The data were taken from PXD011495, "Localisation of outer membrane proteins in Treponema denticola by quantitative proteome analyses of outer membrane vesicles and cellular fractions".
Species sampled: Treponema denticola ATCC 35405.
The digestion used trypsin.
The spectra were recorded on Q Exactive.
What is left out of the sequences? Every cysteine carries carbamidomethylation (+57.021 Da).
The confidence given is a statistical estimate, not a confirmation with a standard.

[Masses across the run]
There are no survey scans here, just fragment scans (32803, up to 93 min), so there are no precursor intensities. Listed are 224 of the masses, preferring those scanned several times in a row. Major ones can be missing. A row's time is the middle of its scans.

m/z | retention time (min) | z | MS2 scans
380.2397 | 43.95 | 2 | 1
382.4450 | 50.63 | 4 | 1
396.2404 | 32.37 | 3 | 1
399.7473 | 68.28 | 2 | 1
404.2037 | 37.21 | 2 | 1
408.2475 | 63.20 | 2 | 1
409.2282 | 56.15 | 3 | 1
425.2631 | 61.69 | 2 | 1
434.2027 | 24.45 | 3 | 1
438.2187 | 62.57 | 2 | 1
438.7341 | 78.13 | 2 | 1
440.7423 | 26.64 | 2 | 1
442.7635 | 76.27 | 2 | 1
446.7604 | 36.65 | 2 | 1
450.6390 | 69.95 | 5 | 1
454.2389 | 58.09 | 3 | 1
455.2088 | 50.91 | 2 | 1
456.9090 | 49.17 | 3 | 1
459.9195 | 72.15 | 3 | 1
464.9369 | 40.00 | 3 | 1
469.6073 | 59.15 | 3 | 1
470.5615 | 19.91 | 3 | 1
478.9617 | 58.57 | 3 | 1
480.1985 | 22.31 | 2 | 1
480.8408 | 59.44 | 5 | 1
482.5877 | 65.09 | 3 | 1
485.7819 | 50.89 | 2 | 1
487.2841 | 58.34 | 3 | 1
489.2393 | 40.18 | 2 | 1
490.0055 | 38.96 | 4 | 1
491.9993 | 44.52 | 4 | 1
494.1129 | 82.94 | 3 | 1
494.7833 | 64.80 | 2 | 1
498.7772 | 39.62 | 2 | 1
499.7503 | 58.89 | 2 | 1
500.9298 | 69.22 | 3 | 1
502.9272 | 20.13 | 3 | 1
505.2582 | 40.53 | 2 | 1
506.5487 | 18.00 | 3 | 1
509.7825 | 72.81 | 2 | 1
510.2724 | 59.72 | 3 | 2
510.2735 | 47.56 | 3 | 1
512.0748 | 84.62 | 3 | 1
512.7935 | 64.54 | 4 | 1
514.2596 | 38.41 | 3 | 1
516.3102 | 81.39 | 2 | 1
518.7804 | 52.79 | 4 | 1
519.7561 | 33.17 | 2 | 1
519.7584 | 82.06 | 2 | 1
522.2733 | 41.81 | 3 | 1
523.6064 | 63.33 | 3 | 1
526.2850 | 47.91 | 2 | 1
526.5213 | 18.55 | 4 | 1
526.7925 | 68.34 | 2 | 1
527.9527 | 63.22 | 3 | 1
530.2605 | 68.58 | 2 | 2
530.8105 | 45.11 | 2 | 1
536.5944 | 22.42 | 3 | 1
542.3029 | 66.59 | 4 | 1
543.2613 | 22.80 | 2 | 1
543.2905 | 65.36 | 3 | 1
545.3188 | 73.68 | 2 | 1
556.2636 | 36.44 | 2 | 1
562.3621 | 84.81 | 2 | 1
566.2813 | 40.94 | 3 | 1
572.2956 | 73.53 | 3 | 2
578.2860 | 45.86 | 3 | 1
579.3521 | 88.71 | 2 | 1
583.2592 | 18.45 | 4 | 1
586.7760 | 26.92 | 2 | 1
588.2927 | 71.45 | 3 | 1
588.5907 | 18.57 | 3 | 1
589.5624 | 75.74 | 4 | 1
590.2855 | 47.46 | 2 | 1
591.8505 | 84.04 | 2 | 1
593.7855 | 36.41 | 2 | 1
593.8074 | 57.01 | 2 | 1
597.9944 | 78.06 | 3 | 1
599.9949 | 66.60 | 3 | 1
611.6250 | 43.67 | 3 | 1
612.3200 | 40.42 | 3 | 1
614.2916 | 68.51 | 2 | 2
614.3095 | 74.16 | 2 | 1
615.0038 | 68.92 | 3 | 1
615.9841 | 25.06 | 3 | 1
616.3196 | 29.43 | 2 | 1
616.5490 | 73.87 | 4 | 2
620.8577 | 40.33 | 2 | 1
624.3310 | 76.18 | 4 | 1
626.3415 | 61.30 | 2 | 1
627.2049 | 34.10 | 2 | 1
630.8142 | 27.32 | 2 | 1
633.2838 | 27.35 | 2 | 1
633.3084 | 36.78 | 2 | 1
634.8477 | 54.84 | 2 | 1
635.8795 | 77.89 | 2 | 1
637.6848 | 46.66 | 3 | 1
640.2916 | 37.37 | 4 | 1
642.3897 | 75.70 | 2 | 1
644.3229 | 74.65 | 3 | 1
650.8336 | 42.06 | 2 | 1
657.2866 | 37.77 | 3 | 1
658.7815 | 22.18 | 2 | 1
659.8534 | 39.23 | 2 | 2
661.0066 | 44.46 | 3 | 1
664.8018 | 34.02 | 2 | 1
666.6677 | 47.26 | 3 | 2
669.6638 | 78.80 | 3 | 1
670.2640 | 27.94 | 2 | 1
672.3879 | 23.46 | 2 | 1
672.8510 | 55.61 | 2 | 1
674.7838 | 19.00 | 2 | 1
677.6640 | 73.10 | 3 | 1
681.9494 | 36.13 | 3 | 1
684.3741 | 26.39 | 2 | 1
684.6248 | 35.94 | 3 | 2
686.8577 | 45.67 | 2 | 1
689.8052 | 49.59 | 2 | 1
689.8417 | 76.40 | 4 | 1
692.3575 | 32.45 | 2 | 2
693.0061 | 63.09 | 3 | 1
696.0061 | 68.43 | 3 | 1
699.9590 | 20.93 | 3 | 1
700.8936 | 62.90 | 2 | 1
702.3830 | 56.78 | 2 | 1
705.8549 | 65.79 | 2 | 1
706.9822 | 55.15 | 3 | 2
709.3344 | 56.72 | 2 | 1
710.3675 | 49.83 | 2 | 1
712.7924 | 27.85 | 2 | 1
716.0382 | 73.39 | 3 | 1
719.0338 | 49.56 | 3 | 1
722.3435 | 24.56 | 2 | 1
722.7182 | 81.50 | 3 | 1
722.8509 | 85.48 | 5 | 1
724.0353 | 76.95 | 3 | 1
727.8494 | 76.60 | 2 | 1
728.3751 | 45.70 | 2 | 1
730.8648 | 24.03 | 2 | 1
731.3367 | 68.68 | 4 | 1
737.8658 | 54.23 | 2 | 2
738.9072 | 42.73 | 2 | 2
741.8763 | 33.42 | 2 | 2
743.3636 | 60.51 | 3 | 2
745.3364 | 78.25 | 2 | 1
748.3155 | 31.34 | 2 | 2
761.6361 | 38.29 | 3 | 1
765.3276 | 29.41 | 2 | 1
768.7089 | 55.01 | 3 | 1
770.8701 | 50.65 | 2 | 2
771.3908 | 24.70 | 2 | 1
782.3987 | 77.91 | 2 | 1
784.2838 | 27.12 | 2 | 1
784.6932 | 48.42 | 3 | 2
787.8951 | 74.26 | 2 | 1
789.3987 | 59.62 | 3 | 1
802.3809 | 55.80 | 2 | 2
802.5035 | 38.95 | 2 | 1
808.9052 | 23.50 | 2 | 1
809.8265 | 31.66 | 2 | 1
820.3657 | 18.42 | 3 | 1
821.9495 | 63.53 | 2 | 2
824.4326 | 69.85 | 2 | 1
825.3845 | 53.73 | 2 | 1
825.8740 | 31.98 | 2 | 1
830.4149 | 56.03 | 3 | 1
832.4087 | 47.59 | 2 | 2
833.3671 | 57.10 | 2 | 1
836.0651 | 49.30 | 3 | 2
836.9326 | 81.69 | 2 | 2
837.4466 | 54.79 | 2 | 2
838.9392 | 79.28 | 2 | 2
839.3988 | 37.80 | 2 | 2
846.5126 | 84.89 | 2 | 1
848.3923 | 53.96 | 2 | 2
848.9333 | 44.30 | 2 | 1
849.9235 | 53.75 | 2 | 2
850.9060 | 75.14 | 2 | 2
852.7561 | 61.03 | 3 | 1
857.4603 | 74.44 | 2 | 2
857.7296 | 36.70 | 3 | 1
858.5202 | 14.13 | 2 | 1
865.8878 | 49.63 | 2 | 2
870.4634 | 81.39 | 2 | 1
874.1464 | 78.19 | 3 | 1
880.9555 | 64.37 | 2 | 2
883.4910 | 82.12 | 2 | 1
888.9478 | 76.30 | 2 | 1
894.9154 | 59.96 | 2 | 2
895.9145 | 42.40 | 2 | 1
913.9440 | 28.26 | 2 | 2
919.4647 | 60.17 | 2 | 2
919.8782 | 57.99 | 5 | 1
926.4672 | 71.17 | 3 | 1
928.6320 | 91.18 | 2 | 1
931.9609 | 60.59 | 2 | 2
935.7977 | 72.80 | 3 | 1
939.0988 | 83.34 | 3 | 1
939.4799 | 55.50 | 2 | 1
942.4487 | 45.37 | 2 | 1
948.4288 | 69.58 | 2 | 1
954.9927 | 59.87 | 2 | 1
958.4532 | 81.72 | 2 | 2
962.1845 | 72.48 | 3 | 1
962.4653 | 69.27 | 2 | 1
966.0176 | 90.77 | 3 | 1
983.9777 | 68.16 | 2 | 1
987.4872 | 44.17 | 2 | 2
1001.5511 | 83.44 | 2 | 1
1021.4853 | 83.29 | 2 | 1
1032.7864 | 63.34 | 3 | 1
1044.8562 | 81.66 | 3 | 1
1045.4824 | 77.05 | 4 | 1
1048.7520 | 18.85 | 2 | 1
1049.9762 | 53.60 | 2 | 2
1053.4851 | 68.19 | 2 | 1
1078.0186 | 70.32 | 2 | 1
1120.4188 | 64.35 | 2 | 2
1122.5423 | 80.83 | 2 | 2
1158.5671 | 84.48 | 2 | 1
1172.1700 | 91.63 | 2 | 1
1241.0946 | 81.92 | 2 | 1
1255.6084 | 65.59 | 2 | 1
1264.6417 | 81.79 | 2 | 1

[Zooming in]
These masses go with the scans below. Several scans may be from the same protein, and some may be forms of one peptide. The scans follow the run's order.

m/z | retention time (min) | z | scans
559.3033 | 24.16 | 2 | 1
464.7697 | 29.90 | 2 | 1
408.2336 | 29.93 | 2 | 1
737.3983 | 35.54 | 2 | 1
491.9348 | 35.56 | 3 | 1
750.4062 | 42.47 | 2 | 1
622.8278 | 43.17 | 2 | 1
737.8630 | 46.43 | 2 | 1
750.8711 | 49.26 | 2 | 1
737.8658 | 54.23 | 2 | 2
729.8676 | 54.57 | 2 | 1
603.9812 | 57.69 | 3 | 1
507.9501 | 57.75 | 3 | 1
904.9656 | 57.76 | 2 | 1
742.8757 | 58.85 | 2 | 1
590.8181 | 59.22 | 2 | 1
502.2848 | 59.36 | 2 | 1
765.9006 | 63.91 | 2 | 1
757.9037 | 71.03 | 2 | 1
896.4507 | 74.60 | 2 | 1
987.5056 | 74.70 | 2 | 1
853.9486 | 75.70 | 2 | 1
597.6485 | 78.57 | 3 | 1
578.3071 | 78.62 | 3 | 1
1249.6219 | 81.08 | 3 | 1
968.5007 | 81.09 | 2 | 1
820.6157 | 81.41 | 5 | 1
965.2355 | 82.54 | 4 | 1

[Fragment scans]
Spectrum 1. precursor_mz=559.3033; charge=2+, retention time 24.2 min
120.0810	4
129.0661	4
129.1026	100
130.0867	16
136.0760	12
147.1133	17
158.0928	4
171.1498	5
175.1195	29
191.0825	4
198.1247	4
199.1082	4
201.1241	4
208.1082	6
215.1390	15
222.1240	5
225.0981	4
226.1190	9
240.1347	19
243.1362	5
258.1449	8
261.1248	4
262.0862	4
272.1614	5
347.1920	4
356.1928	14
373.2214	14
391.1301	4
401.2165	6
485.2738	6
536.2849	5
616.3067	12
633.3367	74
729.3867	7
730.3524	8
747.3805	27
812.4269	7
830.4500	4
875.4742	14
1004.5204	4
Annotation: 175.1195 = y1 | 373.2214 = y3 | 536.2849 = y4 | 633.3367 = y5 | 747.3805 = y6 | 875.4742 = y7 | 1004.5204 = y8 | 243.1362 = b2 | 485.2738 = b4 | 158.0928 = y1-NH3 | 356.1928 = y3-NH3 | 616.3067 = y5-NH3 | 730.3524 = y6-NH3 | 215.1390 = a2 | 199.1082 = internal-PT | 240.1347 = internal-EK-H2O | 258.1449 = internal-EK | 261.1248 = internal-PY | 136.0760 = immonium Y
Peptide matches:
1. IEKNPYPTR [confident]
Source protein: RNB-like family protein (TDE_1371, Q73MY5)

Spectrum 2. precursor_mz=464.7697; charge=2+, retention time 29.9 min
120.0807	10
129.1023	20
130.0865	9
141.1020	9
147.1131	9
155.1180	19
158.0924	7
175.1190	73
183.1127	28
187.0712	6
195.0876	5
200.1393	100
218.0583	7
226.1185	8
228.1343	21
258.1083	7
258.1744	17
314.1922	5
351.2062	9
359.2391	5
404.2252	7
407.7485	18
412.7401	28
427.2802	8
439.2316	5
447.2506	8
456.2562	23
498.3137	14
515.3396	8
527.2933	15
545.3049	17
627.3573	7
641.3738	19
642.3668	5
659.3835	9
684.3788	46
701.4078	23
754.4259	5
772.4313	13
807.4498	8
Annotation: none
Peptide matches: unidentified

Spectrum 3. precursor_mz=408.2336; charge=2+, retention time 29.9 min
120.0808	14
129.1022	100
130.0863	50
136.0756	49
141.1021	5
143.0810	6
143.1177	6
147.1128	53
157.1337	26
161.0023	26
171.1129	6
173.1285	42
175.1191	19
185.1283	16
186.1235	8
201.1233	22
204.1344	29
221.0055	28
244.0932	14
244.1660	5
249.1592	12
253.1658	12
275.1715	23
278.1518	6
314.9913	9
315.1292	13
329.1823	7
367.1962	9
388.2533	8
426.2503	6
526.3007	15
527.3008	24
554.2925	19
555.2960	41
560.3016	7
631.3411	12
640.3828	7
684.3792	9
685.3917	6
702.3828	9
Annotation: 147.1128 = y1 | 204.1344 = y2 | 275.1715 = y3 | 388.2533 = y4 | 560.3016 = y6 | 631.3411 = y7 | 702.3828 = y8 | 185.1283 = b2 | 129.1022 = y1-H2O | 130.0863 = y1-NH3 | 186.1235 = y2-H2O | 157.1337 = a2 | 244.0932 = internal-AGD | 315.1292 = internal-AAGD
Peptide matches:
1. IAAGDIAGK [confident]
Source protein: RNB-like family protein (TDE_1371, Q73MY5)

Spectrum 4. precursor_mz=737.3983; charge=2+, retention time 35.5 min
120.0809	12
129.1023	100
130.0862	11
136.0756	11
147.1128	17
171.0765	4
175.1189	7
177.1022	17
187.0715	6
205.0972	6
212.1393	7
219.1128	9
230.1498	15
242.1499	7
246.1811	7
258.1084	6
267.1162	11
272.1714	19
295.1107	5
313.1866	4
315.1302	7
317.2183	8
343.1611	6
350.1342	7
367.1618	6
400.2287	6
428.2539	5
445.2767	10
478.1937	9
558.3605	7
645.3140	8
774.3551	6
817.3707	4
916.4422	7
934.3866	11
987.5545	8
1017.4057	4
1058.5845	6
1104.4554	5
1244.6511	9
Annotation: 147.1128 = y1 | 246.1811 = y2 | 317.2183 = y3 | 445.2767 = y4 | 558.3605 = y5 | 987.5545 = y10 | 1058.5845 = y11 | 1244.6511 = y13 | 230.1498 = b2 | 645.3140 = b7 | 817.3707 = b9 | 916.4422 = b10 | 129.1023 = y1-H2O | 130.0862 = y1-NH3 | 428.2539 = y4-NH3 | 212.1393 = b2-H2O | 343.1611 = b8-NH3²⁺ | 258.1084 = internal-GEA | 313.1866 = internal-IQA | 315.1302 = internal-GEAG
Peptide matches:
1. TKGEAGTGDVIQAVK [confident]
Source protein: Pyridoxal 5'-phosphate synthase subunit PdxS (pdxS, Q73QI7)

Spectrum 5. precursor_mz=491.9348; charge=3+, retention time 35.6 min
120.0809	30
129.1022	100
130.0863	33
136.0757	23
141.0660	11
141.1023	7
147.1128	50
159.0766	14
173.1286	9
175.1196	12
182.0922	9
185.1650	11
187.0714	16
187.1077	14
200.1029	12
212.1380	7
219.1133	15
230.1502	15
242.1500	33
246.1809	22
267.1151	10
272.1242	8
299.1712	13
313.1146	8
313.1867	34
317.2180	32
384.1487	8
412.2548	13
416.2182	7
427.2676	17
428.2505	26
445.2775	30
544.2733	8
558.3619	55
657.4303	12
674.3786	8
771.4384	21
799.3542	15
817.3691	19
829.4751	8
The same neutral mass as scan 4, at another charge and at about the same time. Recurring here: that scan's b2, b9, y1, y2, y3, y4 and y5.
Annotation: 147.1128 = y1 | 246.1809 = y2 | 317.2180 = y3 | 445.2775 = y4 | 558.3619 = y5 | 657.4303 = y6 | 829.4751 = y8 | 230.1502 = b2 | 416.2182 = b4 | 544.2733 = b6 | 817.3691 = b9 | 129.1022 = y1-H2O | 130.0863 = y1-NH3 | 427.2676 = y4-H2O | 428.2505 = y4-NH3 | 212.1380 = b2-H2O | 799.3542 = b9-H2O | 141.0660 = internal-GT-H2O | 159.0766 = internal-GT | 187.0714 = internal-GE | 200.1029 = internal-QA | 242.1500 = internal-IQ | 272.1242 = internal-GDV | 299.1712 = internal-QAV | 313.1867 = internal-IQA | 412.2548 = internal-VIQA
Peptide matches:
1. TKGEAGTGDVIQAVK [confident]
Source protein: Pyridoxal 5'-phosphate synthase subunit PdxS (pdxS, Q73QI7)

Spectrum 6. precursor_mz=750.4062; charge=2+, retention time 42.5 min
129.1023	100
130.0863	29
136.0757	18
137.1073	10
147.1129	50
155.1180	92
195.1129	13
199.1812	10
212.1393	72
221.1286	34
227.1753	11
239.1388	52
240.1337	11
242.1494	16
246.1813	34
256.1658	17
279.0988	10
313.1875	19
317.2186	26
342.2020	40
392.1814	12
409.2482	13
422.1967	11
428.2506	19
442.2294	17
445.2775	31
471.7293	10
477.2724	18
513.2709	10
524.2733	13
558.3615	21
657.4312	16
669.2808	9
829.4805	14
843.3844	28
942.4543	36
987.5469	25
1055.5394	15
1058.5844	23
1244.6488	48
Against scan 5, the neutral mass is about 26.02 Da heavier. Recurring here: scan 5's y1, y2, y3, y4, y5, y6 and y8. Moved by the same mass: that scan's b2 to 256.1658, b4 to 442.2294, b9 to 843.3844.
Annotation: 147.1129 = y1 | 246.1813 = y2 | 317.2186 = y3 | 445.2775 = y4 | 558.3615 = y5 | 657.4312 = y6 | 829.4805 = y8 | 987.5469 = y10 | 1058.5844 = y11 | 1244.6488 = y13 | 256.1658 = b2 | 313.1875 = b3 | 442.2294 = b4 | 513.2709 = b5 | 843.3844 = b9 | 422.1967 = b9²⁺ | 942.4543 = b10 | 471.7293 = b10²⁺ | 1055.5394 = b11 | 129.1023 = y1-H2O | 130.0863 = y1-NH3 | 428.2506 = y4-NH3 | 239.1388 = b2-NH3 | 242.1494 = internal-IQ
Peptide matches:
1. (+26)-TKGEAGTGDVIQAVK [probable]
Source protein: Pyridoxal 5'-phosphate synthase subunit PdxS (pdxS, Q73QI7)

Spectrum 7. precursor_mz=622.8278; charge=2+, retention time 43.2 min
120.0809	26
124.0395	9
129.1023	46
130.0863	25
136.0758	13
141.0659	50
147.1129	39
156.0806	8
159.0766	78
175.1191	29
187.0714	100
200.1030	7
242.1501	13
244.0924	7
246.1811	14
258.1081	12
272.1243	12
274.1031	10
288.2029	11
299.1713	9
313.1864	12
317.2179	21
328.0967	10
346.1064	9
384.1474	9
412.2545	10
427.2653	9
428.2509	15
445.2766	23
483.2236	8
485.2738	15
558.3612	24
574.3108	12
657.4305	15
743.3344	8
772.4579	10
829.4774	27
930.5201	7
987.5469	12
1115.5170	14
Compared with scan 4, the neutral mass is about 229.14 Da lighter. Shared peaks include that scan's y1, y2, y3, y4, y5 and y10.
Annotation: 147.1129 = y1 | 246.1811 = y2 | 317.2179 = y3 | 445.2766 = y4 | 558.3612 = y5 | 657.4305 = y6 | 772.4579 = y7 | 829.4774 = y8 | 930.5201 = y9 | 987.5469 = y10 | 187.0714 = b2 | 258.1081 = b3 | 129.1023 = y1-H2O | 130.0863 = y1-NH3 | 427.2653 = y4-H2O | 428.2509 = y4-NH3 | 485.2738 = y10-H2O²⁺ | 159.0766 = a2 | 200.1030 = internal-QA | 242.1501 = internal-IQ | 272.1243 = internal-GDV | 274.1031 = internal-TGD | 299.1713 = internal-QAV | 313.1864 = internal-IQA | 412.2545 = internal-VIQA
Peptide matches:
1. GEAGTGDVIQAVK [confident]
Source protein: Pyridoxal 5'-phosphate synthase subunit PdxS (pdxS, Q73QI7)

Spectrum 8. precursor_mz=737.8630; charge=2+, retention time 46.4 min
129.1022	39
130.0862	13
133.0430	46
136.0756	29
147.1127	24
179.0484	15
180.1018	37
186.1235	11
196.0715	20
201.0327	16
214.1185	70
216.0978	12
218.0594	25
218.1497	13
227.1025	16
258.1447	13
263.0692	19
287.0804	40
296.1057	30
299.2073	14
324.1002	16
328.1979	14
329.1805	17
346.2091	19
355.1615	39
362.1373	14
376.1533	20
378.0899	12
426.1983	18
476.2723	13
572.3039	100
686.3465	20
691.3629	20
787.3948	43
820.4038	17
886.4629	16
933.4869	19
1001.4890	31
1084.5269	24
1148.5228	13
Annotation: 147.1127 = y1 | 218.1497 = y2 | 346.2091 = y3 | 572.3039 = y5 | 686.3465 = y6 | 787.3948 = y7 | 886.4629 = y8 | 1001.4890 = y9 | 1148.5228 = y10 | 214.1185 = b3 | 129.1022 = y1-H2O | 130.0862 = y1-NH3 | 328.1979 = y3-H2O | 329.1805 = y3-NH3 | 1084.5269 = y10-CH4SO | 186.1235 = a3 | 355.1615 = internal-PEQ | 362.1373 = internal-M(ox)DV | 376.1533 = internal-IM(ox)D | 426.1983 = internal-PEQA
Peptide matches:
1. GGVIM(ox)DVTNPEQAK [confident]
Source protein: Pyridoxal 5'-phosphate synthase subunit PdxS (pdxS, Q73QI7)
Probable second peptide in the scan: GCCYLETNSLEK, 2+, precursor 737.32. Ions: 218.0594 = b2 | 378.0899 = b3 | 476.2723 = y4 | 691.3629 = y6 | 820.4038 = y7 | 933.4869 = y8

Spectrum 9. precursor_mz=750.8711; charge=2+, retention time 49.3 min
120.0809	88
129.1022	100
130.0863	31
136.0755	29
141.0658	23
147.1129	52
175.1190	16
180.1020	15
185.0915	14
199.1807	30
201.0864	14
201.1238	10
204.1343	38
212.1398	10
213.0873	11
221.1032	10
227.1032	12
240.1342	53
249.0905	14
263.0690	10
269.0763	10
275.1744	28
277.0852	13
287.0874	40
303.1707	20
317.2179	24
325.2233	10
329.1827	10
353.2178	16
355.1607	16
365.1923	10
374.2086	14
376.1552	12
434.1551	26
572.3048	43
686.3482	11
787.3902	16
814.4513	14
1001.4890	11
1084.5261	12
Against scan 8, this peptide measures about 26.02 Da heavier. The peaks in common include scan 8's y1, y5, y6, y7 and y9. Shifted by that mass: that scan's b3 to 240.1342.
Annotation: 147.1129 = y1 | 572.3048 = y5 | 686.3482 = y6 | 787.3902 = y7 | 1001.4890 = y9 | 141.0658 = b2 | 240.1342 = b3 | 353.2178 = b4 | 129.1022 = y1-H2O | 130.0863 = y1-NH3 | 201.1238 = y2-NH3 | 329.1827 = y3-NH3 | 1084.5261 = y10-CH4SO | 212.1398 = a3 | 325.2233 = a4 | 355.1607 = internal-PEQ | 376.1552 = internal-IM(ox)D
Peptide matches:
1. (+26)-GGVIM(ox)DVTNPEQAK [probable]
Source protein: Pyridoxal 5'-phosphate synthase subunit PdxS (pdxS, Q73QI7)

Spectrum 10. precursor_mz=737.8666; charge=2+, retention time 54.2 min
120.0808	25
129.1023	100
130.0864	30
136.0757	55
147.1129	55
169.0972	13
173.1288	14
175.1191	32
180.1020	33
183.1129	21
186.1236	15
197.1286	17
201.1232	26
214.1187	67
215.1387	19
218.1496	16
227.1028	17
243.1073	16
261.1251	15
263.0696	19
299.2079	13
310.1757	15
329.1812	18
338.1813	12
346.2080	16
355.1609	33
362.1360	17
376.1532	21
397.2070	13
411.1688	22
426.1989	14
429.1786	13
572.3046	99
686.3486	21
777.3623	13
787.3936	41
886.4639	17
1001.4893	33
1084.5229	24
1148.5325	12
Same precursor as scan 8, but 8 min later. The peaks in common include that scan's y2, y3, y5, y6, y7, y8, y9 and y10.
Annotation: 147.1129 = y1 | 218.1496 = y2 | 346.2080 = y3 | 572.3046 = y5 | 686.3486 = y6 | 787.3936 = y7 | 886.4639 = y8 | 1001.4893 = y9 | 1148.5325 = y10 | 214.1187 = b3 | 129.1023 = y1-H2O | 130.0864 = y1-NH3 | 201.1232 = y2-NH3 | 329.1812 = y3-NH3 | 1084.5229 = y10-CH4SO | 186.1236 = a3 | 227.1028 = internal-PE | 261.1251 = internal-IM(ox) | 263.0696 = internal-M(ox)D | 355.1609 = internal-PEQ | 362.1360 = internal-M(ox)DV | 376.1532 = internal-IM(ox)D | 426.1989 = internal-PEQA
Peptide matches:
1. GGVIM(ox)DVTNPEQAK [confident]
Source protein: Pyridoxal 5'-phosphate synthase subunit PdxS (pdxS, Q73QI7)

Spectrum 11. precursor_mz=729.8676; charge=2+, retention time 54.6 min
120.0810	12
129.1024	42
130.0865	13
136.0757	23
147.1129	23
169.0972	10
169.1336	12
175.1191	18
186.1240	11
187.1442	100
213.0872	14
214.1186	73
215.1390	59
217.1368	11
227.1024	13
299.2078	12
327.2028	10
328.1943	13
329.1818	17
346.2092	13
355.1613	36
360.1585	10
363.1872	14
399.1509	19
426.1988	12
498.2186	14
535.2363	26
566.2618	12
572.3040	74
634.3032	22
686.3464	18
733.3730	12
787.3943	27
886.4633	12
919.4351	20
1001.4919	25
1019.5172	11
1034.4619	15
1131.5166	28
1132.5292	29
Relative to scan 8, this peptide measures about 15.99 Da lighter. The peaks in common include scan 8's b3, y1, y3, y5, y6, y7, y8 and y9. Moved by the same mass: scan 8's y10 to 1132.5292.
Annotation: 147.1129 = y1 | 346.2092 = y3 | 572.3040 = y5 | 686.3464 = y6 | 787.3943 = y7 | 886.4633 = y8 | 1001.4919 = y9 | 1132.5292 = y10 | 214.1186 = b3 | 327.2028 = b4 | 129.1024 = y1-H2O | 130.0865 = y1-NH3 | 329.1818 = y3-NH3 | 186.1240 = a3 | 299.2078 = a4 | 355.1613 = internal-PEQ | 360.1585 = internal-IMD | 426.1988 = internal-PEQA
Peptide matches:
1. GGVIMDVTNPEQAK [confident]
Source protein: Pyridoxal 5'-phosphate synthase subunit PdxS (pdxS, Q73QI7)

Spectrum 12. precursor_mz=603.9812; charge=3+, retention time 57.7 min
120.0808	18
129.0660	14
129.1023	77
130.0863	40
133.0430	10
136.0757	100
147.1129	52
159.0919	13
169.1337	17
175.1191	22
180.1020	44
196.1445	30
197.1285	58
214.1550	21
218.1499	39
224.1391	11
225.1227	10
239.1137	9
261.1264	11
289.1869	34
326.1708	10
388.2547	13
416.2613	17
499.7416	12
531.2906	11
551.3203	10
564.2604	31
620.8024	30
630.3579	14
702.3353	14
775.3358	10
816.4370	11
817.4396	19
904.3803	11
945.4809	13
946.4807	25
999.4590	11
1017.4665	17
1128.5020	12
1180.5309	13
Annotation: 147.1129 = y1 | 218.1499 = y2 | 289.1869 = y3 | 388.2547 = y4 | 551.3203 = y5 | 129.1023 = y1-H2O | 130.0863 = y1-NH3 | 224.1391 = b2-H2O | 225.1227 = b2-NH3 | 326.1708 = b3-NH3 | 999.4590 = b8-NH3 | 499.7416 = b8-H2O²⁺ | 1128.5020 = b9-NH3 | 564.2604 = b9-H2O²⁺ | 620.8024 = b10-H2O²⁺ | 702.3353 = b11-H2O²⁺ | 214.1550 = a2 | 133.0430 = immonium C(cam) | 136.0757 = immonium Y
Peptide matches:
1. QLTCLREDELYVAAK selected as M+1 [probable]
Source protein: Pyridoxal 5'-phosphate synthase subunit PdxS (pdxS, Q73QI7)

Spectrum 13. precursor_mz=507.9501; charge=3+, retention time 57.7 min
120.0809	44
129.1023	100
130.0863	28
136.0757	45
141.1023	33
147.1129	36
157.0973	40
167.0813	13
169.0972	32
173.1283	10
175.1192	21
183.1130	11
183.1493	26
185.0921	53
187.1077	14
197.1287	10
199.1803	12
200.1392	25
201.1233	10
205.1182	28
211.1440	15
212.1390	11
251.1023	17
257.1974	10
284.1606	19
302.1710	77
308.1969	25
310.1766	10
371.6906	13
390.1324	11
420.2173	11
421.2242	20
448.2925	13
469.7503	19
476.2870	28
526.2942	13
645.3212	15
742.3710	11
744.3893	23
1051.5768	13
Annotation: none
Peptide matches: no confident match

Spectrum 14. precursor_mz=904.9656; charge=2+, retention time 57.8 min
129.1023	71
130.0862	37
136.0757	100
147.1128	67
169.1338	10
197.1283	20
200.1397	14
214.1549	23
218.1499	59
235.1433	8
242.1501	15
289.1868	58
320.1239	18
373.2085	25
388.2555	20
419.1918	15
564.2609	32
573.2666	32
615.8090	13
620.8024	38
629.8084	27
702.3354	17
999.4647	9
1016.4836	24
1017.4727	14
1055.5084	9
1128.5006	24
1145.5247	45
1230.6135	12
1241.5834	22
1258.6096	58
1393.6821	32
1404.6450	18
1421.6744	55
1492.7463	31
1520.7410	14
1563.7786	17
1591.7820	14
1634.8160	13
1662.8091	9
Annotation: 147.1128 = y1 | 218.1499 = y2 | 289.1868 = y3 | 388.2555 = y4 | 242.1501 = b2 | 1016.4836 = b8 | 1145.5247 = b9 | 573.2666 = b9²⁺ | 1258.6096 = b10 | 629.8084 = b10²⁺ | 1421.6744 = b11 | 1520.7410 = b12 | 1591.7820 = b13 | 1662.8091 = b14 | 129.1023 = y1-H2O | 130.0862 = y1-NH3 | 200.1397 = y2-H2O | 999.4647 = b8-NH3 | 1128.5006 = b9-NH3 | 564.2609 = b9-H2O²⁺ | 1241.5834 = b10-NH3 | 620.8024 = b10-H2O²⁺ | 1404.6450 = b11-NH3 | 702.3354 = b11-H2O²⁺ | 214.1549 = a2 | 1230.6135 = a10 | 1393.6821 = a11 | 1492.7463 = a12 | 1563.7786 = a13 | 1634.8160 = a14 | 136.0757 = immonium Y
Peptide matches:
1. QLTCLREDELYVAAK [confident]
Source protein: Pyridoxal 5'-phosphate synthase subunit PdxS (pdxS, Q73QI7)

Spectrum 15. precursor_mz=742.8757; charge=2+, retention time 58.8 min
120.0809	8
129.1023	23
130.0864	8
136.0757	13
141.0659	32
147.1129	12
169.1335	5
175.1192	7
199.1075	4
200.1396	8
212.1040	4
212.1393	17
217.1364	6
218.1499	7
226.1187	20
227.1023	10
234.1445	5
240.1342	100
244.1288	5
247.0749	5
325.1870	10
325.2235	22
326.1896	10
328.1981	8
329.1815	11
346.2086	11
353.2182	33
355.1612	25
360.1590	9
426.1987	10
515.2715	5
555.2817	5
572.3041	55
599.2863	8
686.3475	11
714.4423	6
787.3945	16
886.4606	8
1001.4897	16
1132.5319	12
Compared with scan 9, this peptide measures about 15.99 Da lighter. Shared peaks include scan 9's b2, b3, b4, y1, y5, y6, y7 and y9.
Annotation: 147.1129 = y1 | 218.1499 = y2 | 346.2086 = y3 | 572.3041 = y5 | 686.3475 = y6 | 787.3945 = y7 | 886.4606 = y8 | 1001.4897 = y9 | 1132.5319 = y10 | 141.0659 = b2 | 240.1342 = b3 | 353.2182 = b4 | 599.2863 = b6 | 129.1023 = y1-H2O | 130.0864 = y1-NH3 | 200.1396 = y2-H2O | 328.1981 = y3-H2O | 329.1815 = y3-NH3 | 555.2817 = y5-NH3 | 212.1393 = a3 | 325.2235 = a4 | 199.1075 = internal-PE-CO | 212.1040 = internal-NP | 227.1023 = internal-PE | 247.0749 = internal-MD | 355.1612 = internal-PEQ | 360.1590 = internal-IMD | 426.1987 = internal-PEQA
Peptide matches:
1. (+26)-GGVIMDVTNPEQAK [probable]
Source protein: Pyridoxal 5'-phosphate synthase subunit PdxS (pdxS, Q73QI7)

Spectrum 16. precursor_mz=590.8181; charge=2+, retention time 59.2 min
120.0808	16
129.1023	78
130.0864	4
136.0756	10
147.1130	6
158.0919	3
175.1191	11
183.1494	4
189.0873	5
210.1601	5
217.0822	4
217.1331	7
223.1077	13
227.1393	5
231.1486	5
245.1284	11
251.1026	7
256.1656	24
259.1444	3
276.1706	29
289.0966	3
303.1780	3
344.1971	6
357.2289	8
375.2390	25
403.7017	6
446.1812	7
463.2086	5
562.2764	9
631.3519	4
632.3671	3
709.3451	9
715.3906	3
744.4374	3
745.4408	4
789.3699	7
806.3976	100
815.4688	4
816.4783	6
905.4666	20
Annotation: 175.1191 = y1 | 303.1780 = y3 | 463.2086 = y4 | 562.2764 = y5 | 709.3451 = y6 | 806.3976 = y7 | 403.7017 = y7²⁺ | 905.4666 = y8 | 276.1706 = b2 | 375.2390 = b3 | 158.0919 = y1-NH3 | 446.1812 = y4-NH3 | 789.3699 = y7-NH3 | 259.1444 = b2-NH3 | 357.2289 = b3-H2O | 217.1331 = internal-PF-CO | 245.1284 = internal-PF | 289.0966 = internal-CGA | 344.1971 = internal-VPF | 120.0808 = immonium F
Peptide matches:
1. FKVPFVCGAR [confident]
Source protein: Pyridoxal 5'-phosphate synthase subunit PdxS (pdxS, Q73QI7)

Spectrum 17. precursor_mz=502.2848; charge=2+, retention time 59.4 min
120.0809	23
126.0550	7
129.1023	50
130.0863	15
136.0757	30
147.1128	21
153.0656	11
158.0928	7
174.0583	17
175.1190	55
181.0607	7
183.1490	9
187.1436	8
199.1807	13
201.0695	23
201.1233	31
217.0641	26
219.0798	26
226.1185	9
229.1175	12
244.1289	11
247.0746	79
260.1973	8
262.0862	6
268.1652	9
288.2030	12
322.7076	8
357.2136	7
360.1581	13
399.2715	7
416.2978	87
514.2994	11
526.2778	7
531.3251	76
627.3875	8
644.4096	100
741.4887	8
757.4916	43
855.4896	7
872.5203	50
Annotation: 175.1190 = y1 | 288.2030 = y2 | 416.2978 = y3 | 531.3251 = y4 | 644.4096 = y5 | 322.7076 = y5²⁺ | 757.4916 = y6 | 872.5203 = y7 | 247.0746 = b2 | 360.1581 = b3 | 158.0928 = y1-NH3 | 399.2715 = y3-NH3 | 514.2994 = y4-NH3 | 627.3875 = y5-NH3 | 855.4896 = y7-NH3 | 219.0798 = a2 | 201.1233 = internal-DI-CO | 229.1175 = internal-DI | 244.1289 = internal-DK | 357.2136 = internal-LDK
Peptide matches:
1. MDILDKLR [confident]
Source protein: Pyridoxal 5'-phosphate synthase subunit PdxS (pdxS, Q73QI7)

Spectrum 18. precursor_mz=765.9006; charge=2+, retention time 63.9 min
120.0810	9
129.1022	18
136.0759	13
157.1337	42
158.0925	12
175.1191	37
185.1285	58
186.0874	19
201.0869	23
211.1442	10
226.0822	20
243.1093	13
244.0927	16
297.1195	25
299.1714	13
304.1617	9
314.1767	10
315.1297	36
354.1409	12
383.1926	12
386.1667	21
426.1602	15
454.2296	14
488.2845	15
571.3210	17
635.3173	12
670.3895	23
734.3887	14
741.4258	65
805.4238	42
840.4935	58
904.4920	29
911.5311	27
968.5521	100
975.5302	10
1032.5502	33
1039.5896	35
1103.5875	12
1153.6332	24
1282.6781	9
Annotation: 175.1191 = y1 | 304.1617 = y2 | 488.2845 = y4 | 635.3173 = y5 | 734.3887 = y6 | 805.4238 = y7 | 904.4920 = y8 | 975.5302 = y9 | 1032.5502 = y10 | 1103.5875 = y11 | 185.1285 = b2 | 158.0925 = y1-NH3 | 571.3210 = y5-CH4SO | 670.3895 = y6-CH4SO | 741.4258 = y7-CH4SO | 840.4935 = y8-CH4SO | 911.5311 = y9-CH4SO | 968.5521 = y10-CH4SO | 1039.5896 = y11-CH4SO | 1153.6332 = y12-CH4SO | 1282.6781 = y13-CH4SO | 157.1337 = a2 | 243.1093 = internal-NAG | 297.1195 = internal-AEN-H2O | 299.1714 = internal-AGAV | 315.1297 = internal-AEN | 386.1667 = internal-AENA
Peptide matches:
1. IAENAGAVAVM(ox)ALER [confident]
Source protein: Pyridoxal 5'-phosphate synthase subunit PdxS (pdxS, Q73QI7)

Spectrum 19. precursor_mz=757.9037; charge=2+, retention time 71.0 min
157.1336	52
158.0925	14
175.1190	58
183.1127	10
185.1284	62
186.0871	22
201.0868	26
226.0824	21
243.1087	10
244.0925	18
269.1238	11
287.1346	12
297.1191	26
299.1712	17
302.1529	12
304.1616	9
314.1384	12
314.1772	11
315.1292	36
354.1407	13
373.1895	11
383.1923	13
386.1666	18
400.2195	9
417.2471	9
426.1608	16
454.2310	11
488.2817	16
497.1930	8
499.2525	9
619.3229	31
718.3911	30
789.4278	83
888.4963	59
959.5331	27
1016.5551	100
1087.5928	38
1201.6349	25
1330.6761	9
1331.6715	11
Against scan 18, the neutral mass is about 15.99 Da lighter. The peaks in common include that scan's b2, y1, y2 and y4. Moved by the same mass: scan 18's y5 to 619.3229, y6 to 718.3911, y7 to 789.4278, y8 to 888.4963, y9 to 959.5331.
Annotation: 175.1190 = y1 | 304.1616 = y2 | 417.2471 = y3 | 488.2817 = y4 | 619.3229 = y5 | 718.3911 = y6 | 789.4278 = y7 | 888.4963 = y8 | 959.5331 = y9 | 1016.5551 = y10 | 1087.5928 = y11 | 1201.6349 = y12 | 1330.6761 = y13 | 185.1284 = b2 | 499.2525 = b5 | 158.0925 = y1-NH3 | 287.1346 = y2-NH3 | 400.2195 = y3-NH3 | 157.1336 = a2 | 186.0871 = internal-NA | 201.0868 = internal-AE | 226.0824 = internal-EN-H2O | 243.1087 = internal-NAG | 244.0925 = internal-EN | 297.1191 = internal-AEN-H2O | 299.1712 = internal-AGAV | 302.1529 = internal-AVM | 315.1292 = internal-AEN | 373.1895 = internal-AVMA | 386.1666 = internal-AENA | 1331.6715 = y13 M+1
Peptide matches:
1. IAENAGAVAVMALER [confident]
Source protein: Pyridoxal 5'-phosphate synthase subunit PdxS (pdxS, Q73QI7)

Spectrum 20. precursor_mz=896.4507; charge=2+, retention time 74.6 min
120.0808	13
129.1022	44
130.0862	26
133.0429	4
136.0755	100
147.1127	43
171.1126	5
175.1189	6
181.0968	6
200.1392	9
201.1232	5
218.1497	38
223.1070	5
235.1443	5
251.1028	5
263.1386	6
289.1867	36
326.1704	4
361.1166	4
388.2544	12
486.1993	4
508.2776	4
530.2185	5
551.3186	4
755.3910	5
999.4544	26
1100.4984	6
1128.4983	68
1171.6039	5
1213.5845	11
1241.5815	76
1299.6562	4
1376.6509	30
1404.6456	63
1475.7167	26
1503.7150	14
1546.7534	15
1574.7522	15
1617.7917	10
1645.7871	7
Compared with scan 14, the neutral mass is about 17.03 Da lighter. The peaks in common include that scan's y1, y2, y3 and y4. Shifted by that mass: that scan's b8 to 999.4544, b9 to 1128.4983, b10 to 1241.5815, b11 to 1404.6456, b12 to 1503.7150.
Annotation: 147.1127 = y1 | 218.1497 = y2 | 289.1867 = y3 | 388.2544 = y4 | 551.3186 = y5 | 326.1704 = b3 | 486.1993 = b4 | 755.3910 = b6 | 999.4544 = b8 | 1128.4983 = b9 | 1241.5815 = b10 | 1404.6456 = b11 | 1503.7150 = b12 | 1574.7522 = b13 | 1645.7871 = b14 | 129.1022 = y1-H2O | 130.0862 = y1-NH3 | 200.1392 = y2-H2O | 201.1232 = y2-NH3 | 1100.4984 = a9 | 1213.5845 = a10 | 1376.6509 = a11 | 1475.7167 = a12 | 1546.7534 = a13 | 1617.7917 = a14 | 171.1126 = internal-VA | 235.1443 = internal-YV-CO | 263.1386 = internal-YV | 530.2185 = internal-REDE | 133.0429 = immonium C(cam) | 136.0755 = immonium Y
Peptide matches:
1. (pyro)-QLTCLREDELYVAAK [confident]
Source protein: Pyridoxal 5'-phosphate synthase subunit PdxS (pdxS, Q73QI7)

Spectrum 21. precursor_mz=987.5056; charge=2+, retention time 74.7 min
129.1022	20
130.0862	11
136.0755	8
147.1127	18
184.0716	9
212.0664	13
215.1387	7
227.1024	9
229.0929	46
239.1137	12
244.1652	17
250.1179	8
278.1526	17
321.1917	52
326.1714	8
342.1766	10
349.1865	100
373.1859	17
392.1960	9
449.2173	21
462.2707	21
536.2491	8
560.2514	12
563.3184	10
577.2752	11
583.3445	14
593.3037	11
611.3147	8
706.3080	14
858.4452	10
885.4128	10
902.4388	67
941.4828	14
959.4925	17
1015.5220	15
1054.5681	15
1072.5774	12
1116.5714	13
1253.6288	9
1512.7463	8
Annotation: 147.1127 = y1 | 244.1652 = y2 | 583.3445 = y5 | 229.0929 = b2 | 342.1766 = b3 | 129.1022 = y1-H2O | 130.0862 = y1-NH3 | 212.0664 = b2-NH3 | 136.0755 = immonium Y
Peptide matches:
1. NNIPFQYVSQEAPELPK [probable]
Source protein: RNB-like family protein (TDE_1371, Q73MY5)

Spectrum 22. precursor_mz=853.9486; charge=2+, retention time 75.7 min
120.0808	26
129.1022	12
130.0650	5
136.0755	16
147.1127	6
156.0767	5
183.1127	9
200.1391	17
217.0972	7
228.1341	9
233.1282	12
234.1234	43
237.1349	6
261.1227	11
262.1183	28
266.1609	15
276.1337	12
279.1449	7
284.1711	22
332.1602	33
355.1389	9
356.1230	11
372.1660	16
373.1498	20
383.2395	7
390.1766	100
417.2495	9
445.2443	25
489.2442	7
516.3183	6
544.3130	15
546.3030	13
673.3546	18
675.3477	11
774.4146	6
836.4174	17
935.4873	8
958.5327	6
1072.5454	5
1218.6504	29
Annotation: 147.1127 = y1 | 284.1711 = y2 | 383.2395 = y3 | 546.3030 = y4 | 675.3477 = y5 | 774.4146 = y6 | 958.5327 = y8 | 1218.6504 = y10 | 262.1183 = b2 | 390.1766 = b3 | 489.2442 = b4 | 129.1022 = y1-H2O | 266.1609 = y2-H2O | 372.1660 = b3-H2O | 373.1498 = b3-NH3 | 234.1234 = a2 | 200.1391 = internal-QV-CO | 228.1341 = internal-QV | 233.1282 = internal-PY-CO | 237.1349 = internal-VH | 261.1227 = internal-PY | 276.1337 = internal-FQ | 332.1602 = internal-PYA | 445.2443 = internal-PYAL | 544.3130 = internal-PYALV | 673.3546 = internal-PYALVE | 120.0808 = immonium F | 136.0755 = immonium Y
Peptide matches:
1. NFQVPYALVEYVHK [confident]
Source protein: Pyridoxal 5'-phosphate synthase subunit PdxS (pdxS, Q73QI7)

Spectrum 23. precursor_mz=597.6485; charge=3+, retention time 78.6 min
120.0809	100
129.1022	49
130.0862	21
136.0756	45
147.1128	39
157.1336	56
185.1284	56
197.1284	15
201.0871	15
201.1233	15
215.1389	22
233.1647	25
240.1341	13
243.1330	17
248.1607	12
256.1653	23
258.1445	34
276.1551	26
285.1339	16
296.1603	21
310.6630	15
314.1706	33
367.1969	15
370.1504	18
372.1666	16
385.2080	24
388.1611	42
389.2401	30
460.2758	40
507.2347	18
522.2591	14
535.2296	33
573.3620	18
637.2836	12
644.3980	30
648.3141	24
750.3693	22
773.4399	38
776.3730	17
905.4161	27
Annotation: 147.1128 = y1 | 276.1551 = y2 | 389.2401 = y3 | 460.2758 = y4 | 573.3620 = y5 | 644.3980 = y6 | 773.4399 = y7 | 388.1611 = b3 | 535.2296 = b4 | 648.3141 = b5 | 776.3730 = b6 | 905.4161 = b7 | 129.1022 = y1-H2O | 130.0862 = y1-NH3 | 258.1445 = y2-H2O | 370.1504 = b3-H2O | 507.2347 = a4 | 157.1336 = internal-AL-CO | 185.1284 = internal-AL | 201.0871 = internal-EA | 215.1389 = internal-EI-CO | 243.1330 = internal-EI | 256.1653 = internal-ALA | 285.1339 = internal-HF | 296.1603 = internal-IEA-H2O | 314.1706 = internal-IEA | 372.1666 = internal-SHF | 385.2080 = internal-EALA | 120.0809 = immonium F | 136.0756 = immonium Y
Peptide matches:
1. YSHFLQEIEALALEK [confident]
Source protein: RNB-like family protein (TDE_1371, Q73MY5)

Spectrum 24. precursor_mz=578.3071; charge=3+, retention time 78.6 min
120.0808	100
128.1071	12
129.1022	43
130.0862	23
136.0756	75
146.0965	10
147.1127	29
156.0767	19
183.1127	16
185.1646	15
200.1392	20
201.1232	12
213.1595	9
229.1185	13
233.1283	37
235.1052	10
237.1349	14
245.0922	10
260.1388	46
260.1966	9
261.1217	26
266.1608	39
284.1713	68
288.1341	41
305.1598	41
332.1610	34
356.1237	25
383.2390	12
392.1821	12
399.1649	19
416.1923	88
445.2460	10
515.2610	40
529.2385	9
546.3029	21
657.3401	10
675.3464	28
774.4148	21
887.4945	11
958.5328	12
Relative to scan 22, the neutral mass is about 26.02 Da heavier. The peaks in common include that scan's y1, y2, y3, y4, y5, y6 and y8. Shifted by that mass: scan 22's b2 to 288.1341, b3 to 416.1923, b4 to 515.2610.
Annotation: 147.1127 = y1 | 284.1713 = y2 | 383.2390 = y3 | 546.3029 = y4 | 675.3464 = y5 | 774.4148 = y6 | 887.4945 = y7 | 958.5328 = y8 | 288.1341 = b2 | 416.1923 = b3 | 515.2610 = b4 | 129.1022 = y1-H2O | 130.0862 = y1-NH3 | 266.1608 = y2-H2O | 657.3401 = y5-H2O | 399.1649 = b3-NH3 | 260.1388 = a2 | 185.1646 = internal-LV-CO | 201.1232 = internal-VE-CO | 213.1595 = internal-LV | 229.1185 = internal-VE | 233.1283 = internal-PY-CO | 235.1052 = internal-YA | 237.1349 = internal-VH | 261.1217 = internal-PY | 332.1610 = internal-PYA | 392.1821 = internal-VEY | 445.2460 = internal-PYAL | 529.2385 = internal-EYVH | 120.0808 = immonium F | 136.0756 = immonium Y
Peptide matches:
1. (+26)-NFQVPYALVEYVHK [probable]
Source protein: Pyridoxal 5'-phosphate synthase subunit PdxS (pdxS, Q73QI7)

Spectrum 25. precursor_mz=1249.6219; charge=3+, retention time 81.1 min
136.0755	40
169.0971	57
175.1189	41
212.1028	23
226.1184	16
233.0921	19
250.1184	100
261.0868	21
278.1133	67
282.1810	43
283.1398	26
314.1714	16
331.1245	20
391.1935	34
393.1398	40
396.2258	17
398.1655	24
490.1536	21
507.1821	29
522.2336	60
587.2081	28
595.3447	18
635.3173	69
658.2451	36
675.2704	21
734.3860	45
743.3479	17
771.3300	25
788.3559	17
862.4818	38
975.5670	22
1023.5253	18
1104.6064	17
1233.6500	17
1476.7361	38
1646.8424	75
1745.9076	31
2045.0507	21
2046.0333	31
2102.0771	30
Annotation: 175.1189 = y1 | 391.1935 = y3 | 522.2336 = y4 | 635.3173 = y5 | 734.3860 = y6 | 862.4818 = y7 | 975.5670 = y8 | 1104.6064 = y9 | 1233.6500 = y10 | 1476.7361 = y12 | 1646.8424 = y14 | 1745.9076 = y15 | 2045.0507 = y18 | 2102.0771 = y19 | 278.1133 = b2 | 393.1398 = b3 | 507.1821 = b4 | 675.2704 = b6 | 788.3559 = b7 | 261.0868 = b2-NH3 | 490.1536 = b4-NH3 | 587.2081 = b5-NH3 | 658.2451 = b6-NH3 | 771.3300 = b7-NH3 | 250.1184 = a2 | 169.0971 = internal-PA | 212.1028 = internal-NP | 226.1184 = internal-GPA | 282.1810 = internal-PAI | 283.1398 = internal-NPA | 314.1714 = internal-LAE | 331.1245 = internal-SEN | 396.2258 = internal-NPAI | 398.1655 = internal-DNPA | 595.3447 = internal-PAILAE | 136.0755 = immonium Y
Peptide matches:
1. NYDNPAILAEVSENLGPAMVGINEEEIKVIMSER selected as M+2 [probable]
Source protein: Pyridoxal 5'-phosphate synthase subunit PdxS (pdxS, Q73QI7)

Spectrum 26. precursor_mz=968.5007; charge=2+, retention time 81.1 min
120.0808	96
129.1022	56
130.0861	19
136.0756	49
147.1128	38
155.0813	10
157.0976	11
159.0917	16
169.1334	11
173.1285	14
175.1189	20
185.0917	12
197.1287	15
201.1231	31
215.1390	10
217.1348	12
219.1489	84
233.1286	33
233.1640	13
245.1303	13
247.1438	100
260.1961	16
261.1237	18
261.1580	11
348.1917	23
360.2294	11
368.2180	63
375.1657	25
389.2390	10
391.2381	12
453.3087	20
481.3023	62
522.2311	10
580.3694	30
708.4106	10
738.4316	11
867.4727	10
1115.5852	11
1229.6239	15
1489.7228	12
Annotation: 147.1128 = y1 | 260.1961 = y2 | 391.2381 = y3 | 738.4316 = y6 | 867.4727 = y7 | 1115.5852 = y9 | 1229.6239 = y10 | 1489.7228 = y12 | 247.1438 = b2 | 360.2294 = b3 | 129.1022 = y1-H2O | 130.0861 = y1-NH3 | 219.1489 = a2 | 157.0976 = internal-SP-CO | 173.1285 = internal-IS-CO | 185.0917 = internal-SP | 201.1231 = internal-IS | 233.1286 = internal-PY-CO | 233.1640 = internal-FI-CO | 245.1303 = internal-LM | 261.1237 = internal-PY | 261.1580 = internal-FI | 348.1917 = internal-FIS | 375.1657 = internal-PYN | 120.0808 = immonium F | 136.0756 = immonium Y
Peptide matches:
1. VFISPYNFTESFLMIK [confident]
Source protein: RNB-like family protein (TDE_1371, Q73MY5)

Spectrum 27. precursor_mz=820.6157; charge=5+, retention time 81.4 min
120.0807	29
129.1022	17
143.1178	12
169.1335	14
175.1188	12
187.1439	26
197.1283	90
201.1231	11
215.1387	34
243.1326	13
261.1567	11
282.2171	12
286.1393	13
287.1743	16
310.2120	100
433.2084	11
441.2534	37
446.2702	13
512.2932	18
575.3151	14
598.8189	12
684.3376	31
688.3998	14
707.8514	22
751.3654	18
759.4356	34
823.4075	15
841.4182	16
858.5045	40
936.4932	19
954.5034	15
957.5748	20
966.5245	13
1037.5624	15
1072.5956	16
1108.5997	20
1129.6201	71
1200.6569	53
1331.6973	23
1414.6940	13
Annotation: 261.1567 = y2 | 1414.6940 = y12 | 707.8514 = y12²⁺ | 751.3654 = y13²⁺ | 841.4182 = b8 | 954.5034 = b9 | 598.8189 = b11²⁺ | 129.1022 = y1-H2O | 823.4075 = b8-H2O | 936.4932 = b9-H2O | 143.1178 = a2 | 120.0807 = immonium F
Peptide matches:
1. IGHFVEASILEAIGIDFIDESEVLSPADEVYHVDKNK [possible]
Source protein: Pyridoxal 5'-phosphate synthase subunit PdxS (pdxS, Q73QI7), if the peptide is right

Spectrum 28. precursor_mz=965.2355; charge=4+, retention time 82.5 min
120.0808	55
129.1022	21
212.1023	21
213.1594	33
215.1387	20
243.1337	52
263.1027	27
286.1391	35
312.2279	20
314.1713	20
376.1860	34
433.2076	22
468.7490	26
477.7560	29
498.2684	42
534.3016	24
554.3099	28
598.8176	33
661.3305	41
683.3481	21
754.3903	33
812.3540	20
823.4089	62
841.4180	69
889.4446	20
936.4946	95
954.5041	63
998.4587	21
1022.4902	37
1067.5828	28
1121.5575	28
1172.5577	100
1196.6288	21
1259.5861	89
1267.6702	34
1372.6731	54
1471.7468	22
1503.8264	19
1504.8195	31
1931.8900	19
Annotation: 498.2684 = y4 | 661.3305 = y5 | 889.4446 = y7 | 1172.5577 = y10 | 1259.5861 = y11 | 1372.6731 = y12 | 1471.7468 = y13 | 1931.8900 = y17 | 554.3099 = b5 | 683.3481 = b6 | 754.3903 = b7 | 841.4180 = b8 | 954.5041 = b9 | 477.7560 = b9²⁺ | 1067.5828 = b10 | 534.3016 = b10²⁺ | 1196.6288 = b11 | 598.8176 = b11²⁺ | 1267.6702 = b12 | 129.1022 = y1-H2O | 823.4089 = b8-H2O | 936.4946 = b9-H2O | 468.7490 = b9-H2O²⁺ | 213.1594 = internal-VL | 215.1387 = internal-LE-CO | 243.1337 = internal-LE | 263.1027 = internal-DF | 286.1391 = internal-GID | 314.1713 = internal-LEA | 376.1860 = internal-FVE | 433.2076 = internal-GIDF | 120.0808 = immonium F
Peptide matches:
1. IGHFVEASILEAIGIDFIDESEVLSPADEVYHVDK selected as M+1 [probable]
Source protein: Pyridoxal 5'-phosphate synthase subunit PdxS (pdxS, Q73QI7)

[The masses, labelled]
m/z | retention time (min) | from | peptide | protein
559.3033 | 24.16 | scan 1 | IEKNPYPTR | RNB-like family protein (Q73MY5)
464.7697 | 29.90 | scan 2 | unknown | -
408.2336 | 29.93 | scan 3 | IAAGDIAGK | RNB-like family protein (Q73MY5)
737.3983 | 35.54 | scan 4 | TKGEAGTGDVIQAVK | pdxS
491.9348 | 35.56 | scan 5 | TKGEAGTGDVIQAVK | pdxS
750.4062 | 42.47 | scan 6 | (+26)-TKGEAGTGDVIQAVK | pdxS
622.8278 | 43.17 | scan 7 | GEAGTGDVIQAVK | pdxS
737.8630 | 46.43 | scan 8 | GGVIM(ox)DVTNPEQAK | pdxS
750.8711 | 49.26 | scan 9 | (+26)-GGVIM(ox)DVTNPEQAK | pdxS
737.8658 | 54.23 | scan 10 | GGVIM(ox)DVTNPEQAK | pdxS
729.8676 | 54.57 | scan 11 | GGVIMDVTNPEQAK | pdxS
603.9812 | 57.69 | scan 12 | QLTCLREDELYVAAK selected as M+1 | pdxS
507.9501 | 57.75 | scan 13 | unknown | -
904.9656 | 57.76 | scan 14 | QLTCLREDELYVAAK | pdxS
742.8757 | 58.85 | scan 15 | (+26)-GGVIMDVTNPEQAK | pdxS
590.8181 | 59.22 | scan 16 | FKVPFVCGAR | pdxS
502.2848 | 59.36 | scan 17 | MDILDKLR | pdxS
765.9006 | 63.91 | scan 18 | IAENAGAVAVM(ox)ALER | pdxS
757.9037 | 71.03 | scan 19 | IAENAGAVAVMALER | pdxS
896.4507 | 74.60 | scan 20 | (pyro)-QLTCLREDELYVAAK | pdxS
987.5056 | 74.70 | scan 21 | NNIPFQYVSQEAPELPK | RNB-like family protein (Q73MY5)
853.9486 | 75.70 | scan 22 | NFQVPYALVEYVHK | pdxS
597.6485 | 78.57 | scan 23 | YSHFLQEIEALALEK | RNB-like family protein (Q73MY5)
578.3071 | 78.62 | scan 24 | (+26)-NFQVPYALVEYVHK | pdxS
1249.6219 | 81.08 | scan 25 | NYDNPAILAEVSENLGPAMVGINEEEIKVIMSER selected as M+2 | pdxS
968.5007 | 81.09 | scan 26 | VFISPYNFTESFLMIK | RNB-like family protein (Q73MY5)
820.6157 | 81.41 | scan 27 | IGHFVEASILEAIGIDFIDESEVLSPADEVYHVDKNK (uncertain) | pdxS, if the peptide is right
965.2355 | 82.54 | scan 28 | IGHFVEASILEAIGIDFIDESEVLSPADEVYHVDK selected as M+1 | pdxS

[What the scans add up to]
- Scans 1, 3, 21, 23 and 26: 5 peptides of RNB-like family protein (TDE_1371, Q73MY5). These scans cover residues 169-183, 214-222, 411-426, 443-459 and 533-541 of its 623 residues.
- Scans 4, 5, 6, 7, 8, 9, 10, 11, 12, 14, 15, 16, 17, 18, 19, 20, 22, 24, 25 and 28: 10 peptides of Pyridoxal 5'-phosphate synthase subunit PdxS (pdxS, Q73QI7). These scans cover residues 1-37, 74-108, 111-120, 138-152, 163-191 and 247-280 of its 282 residues. Scan 27 may belong here too.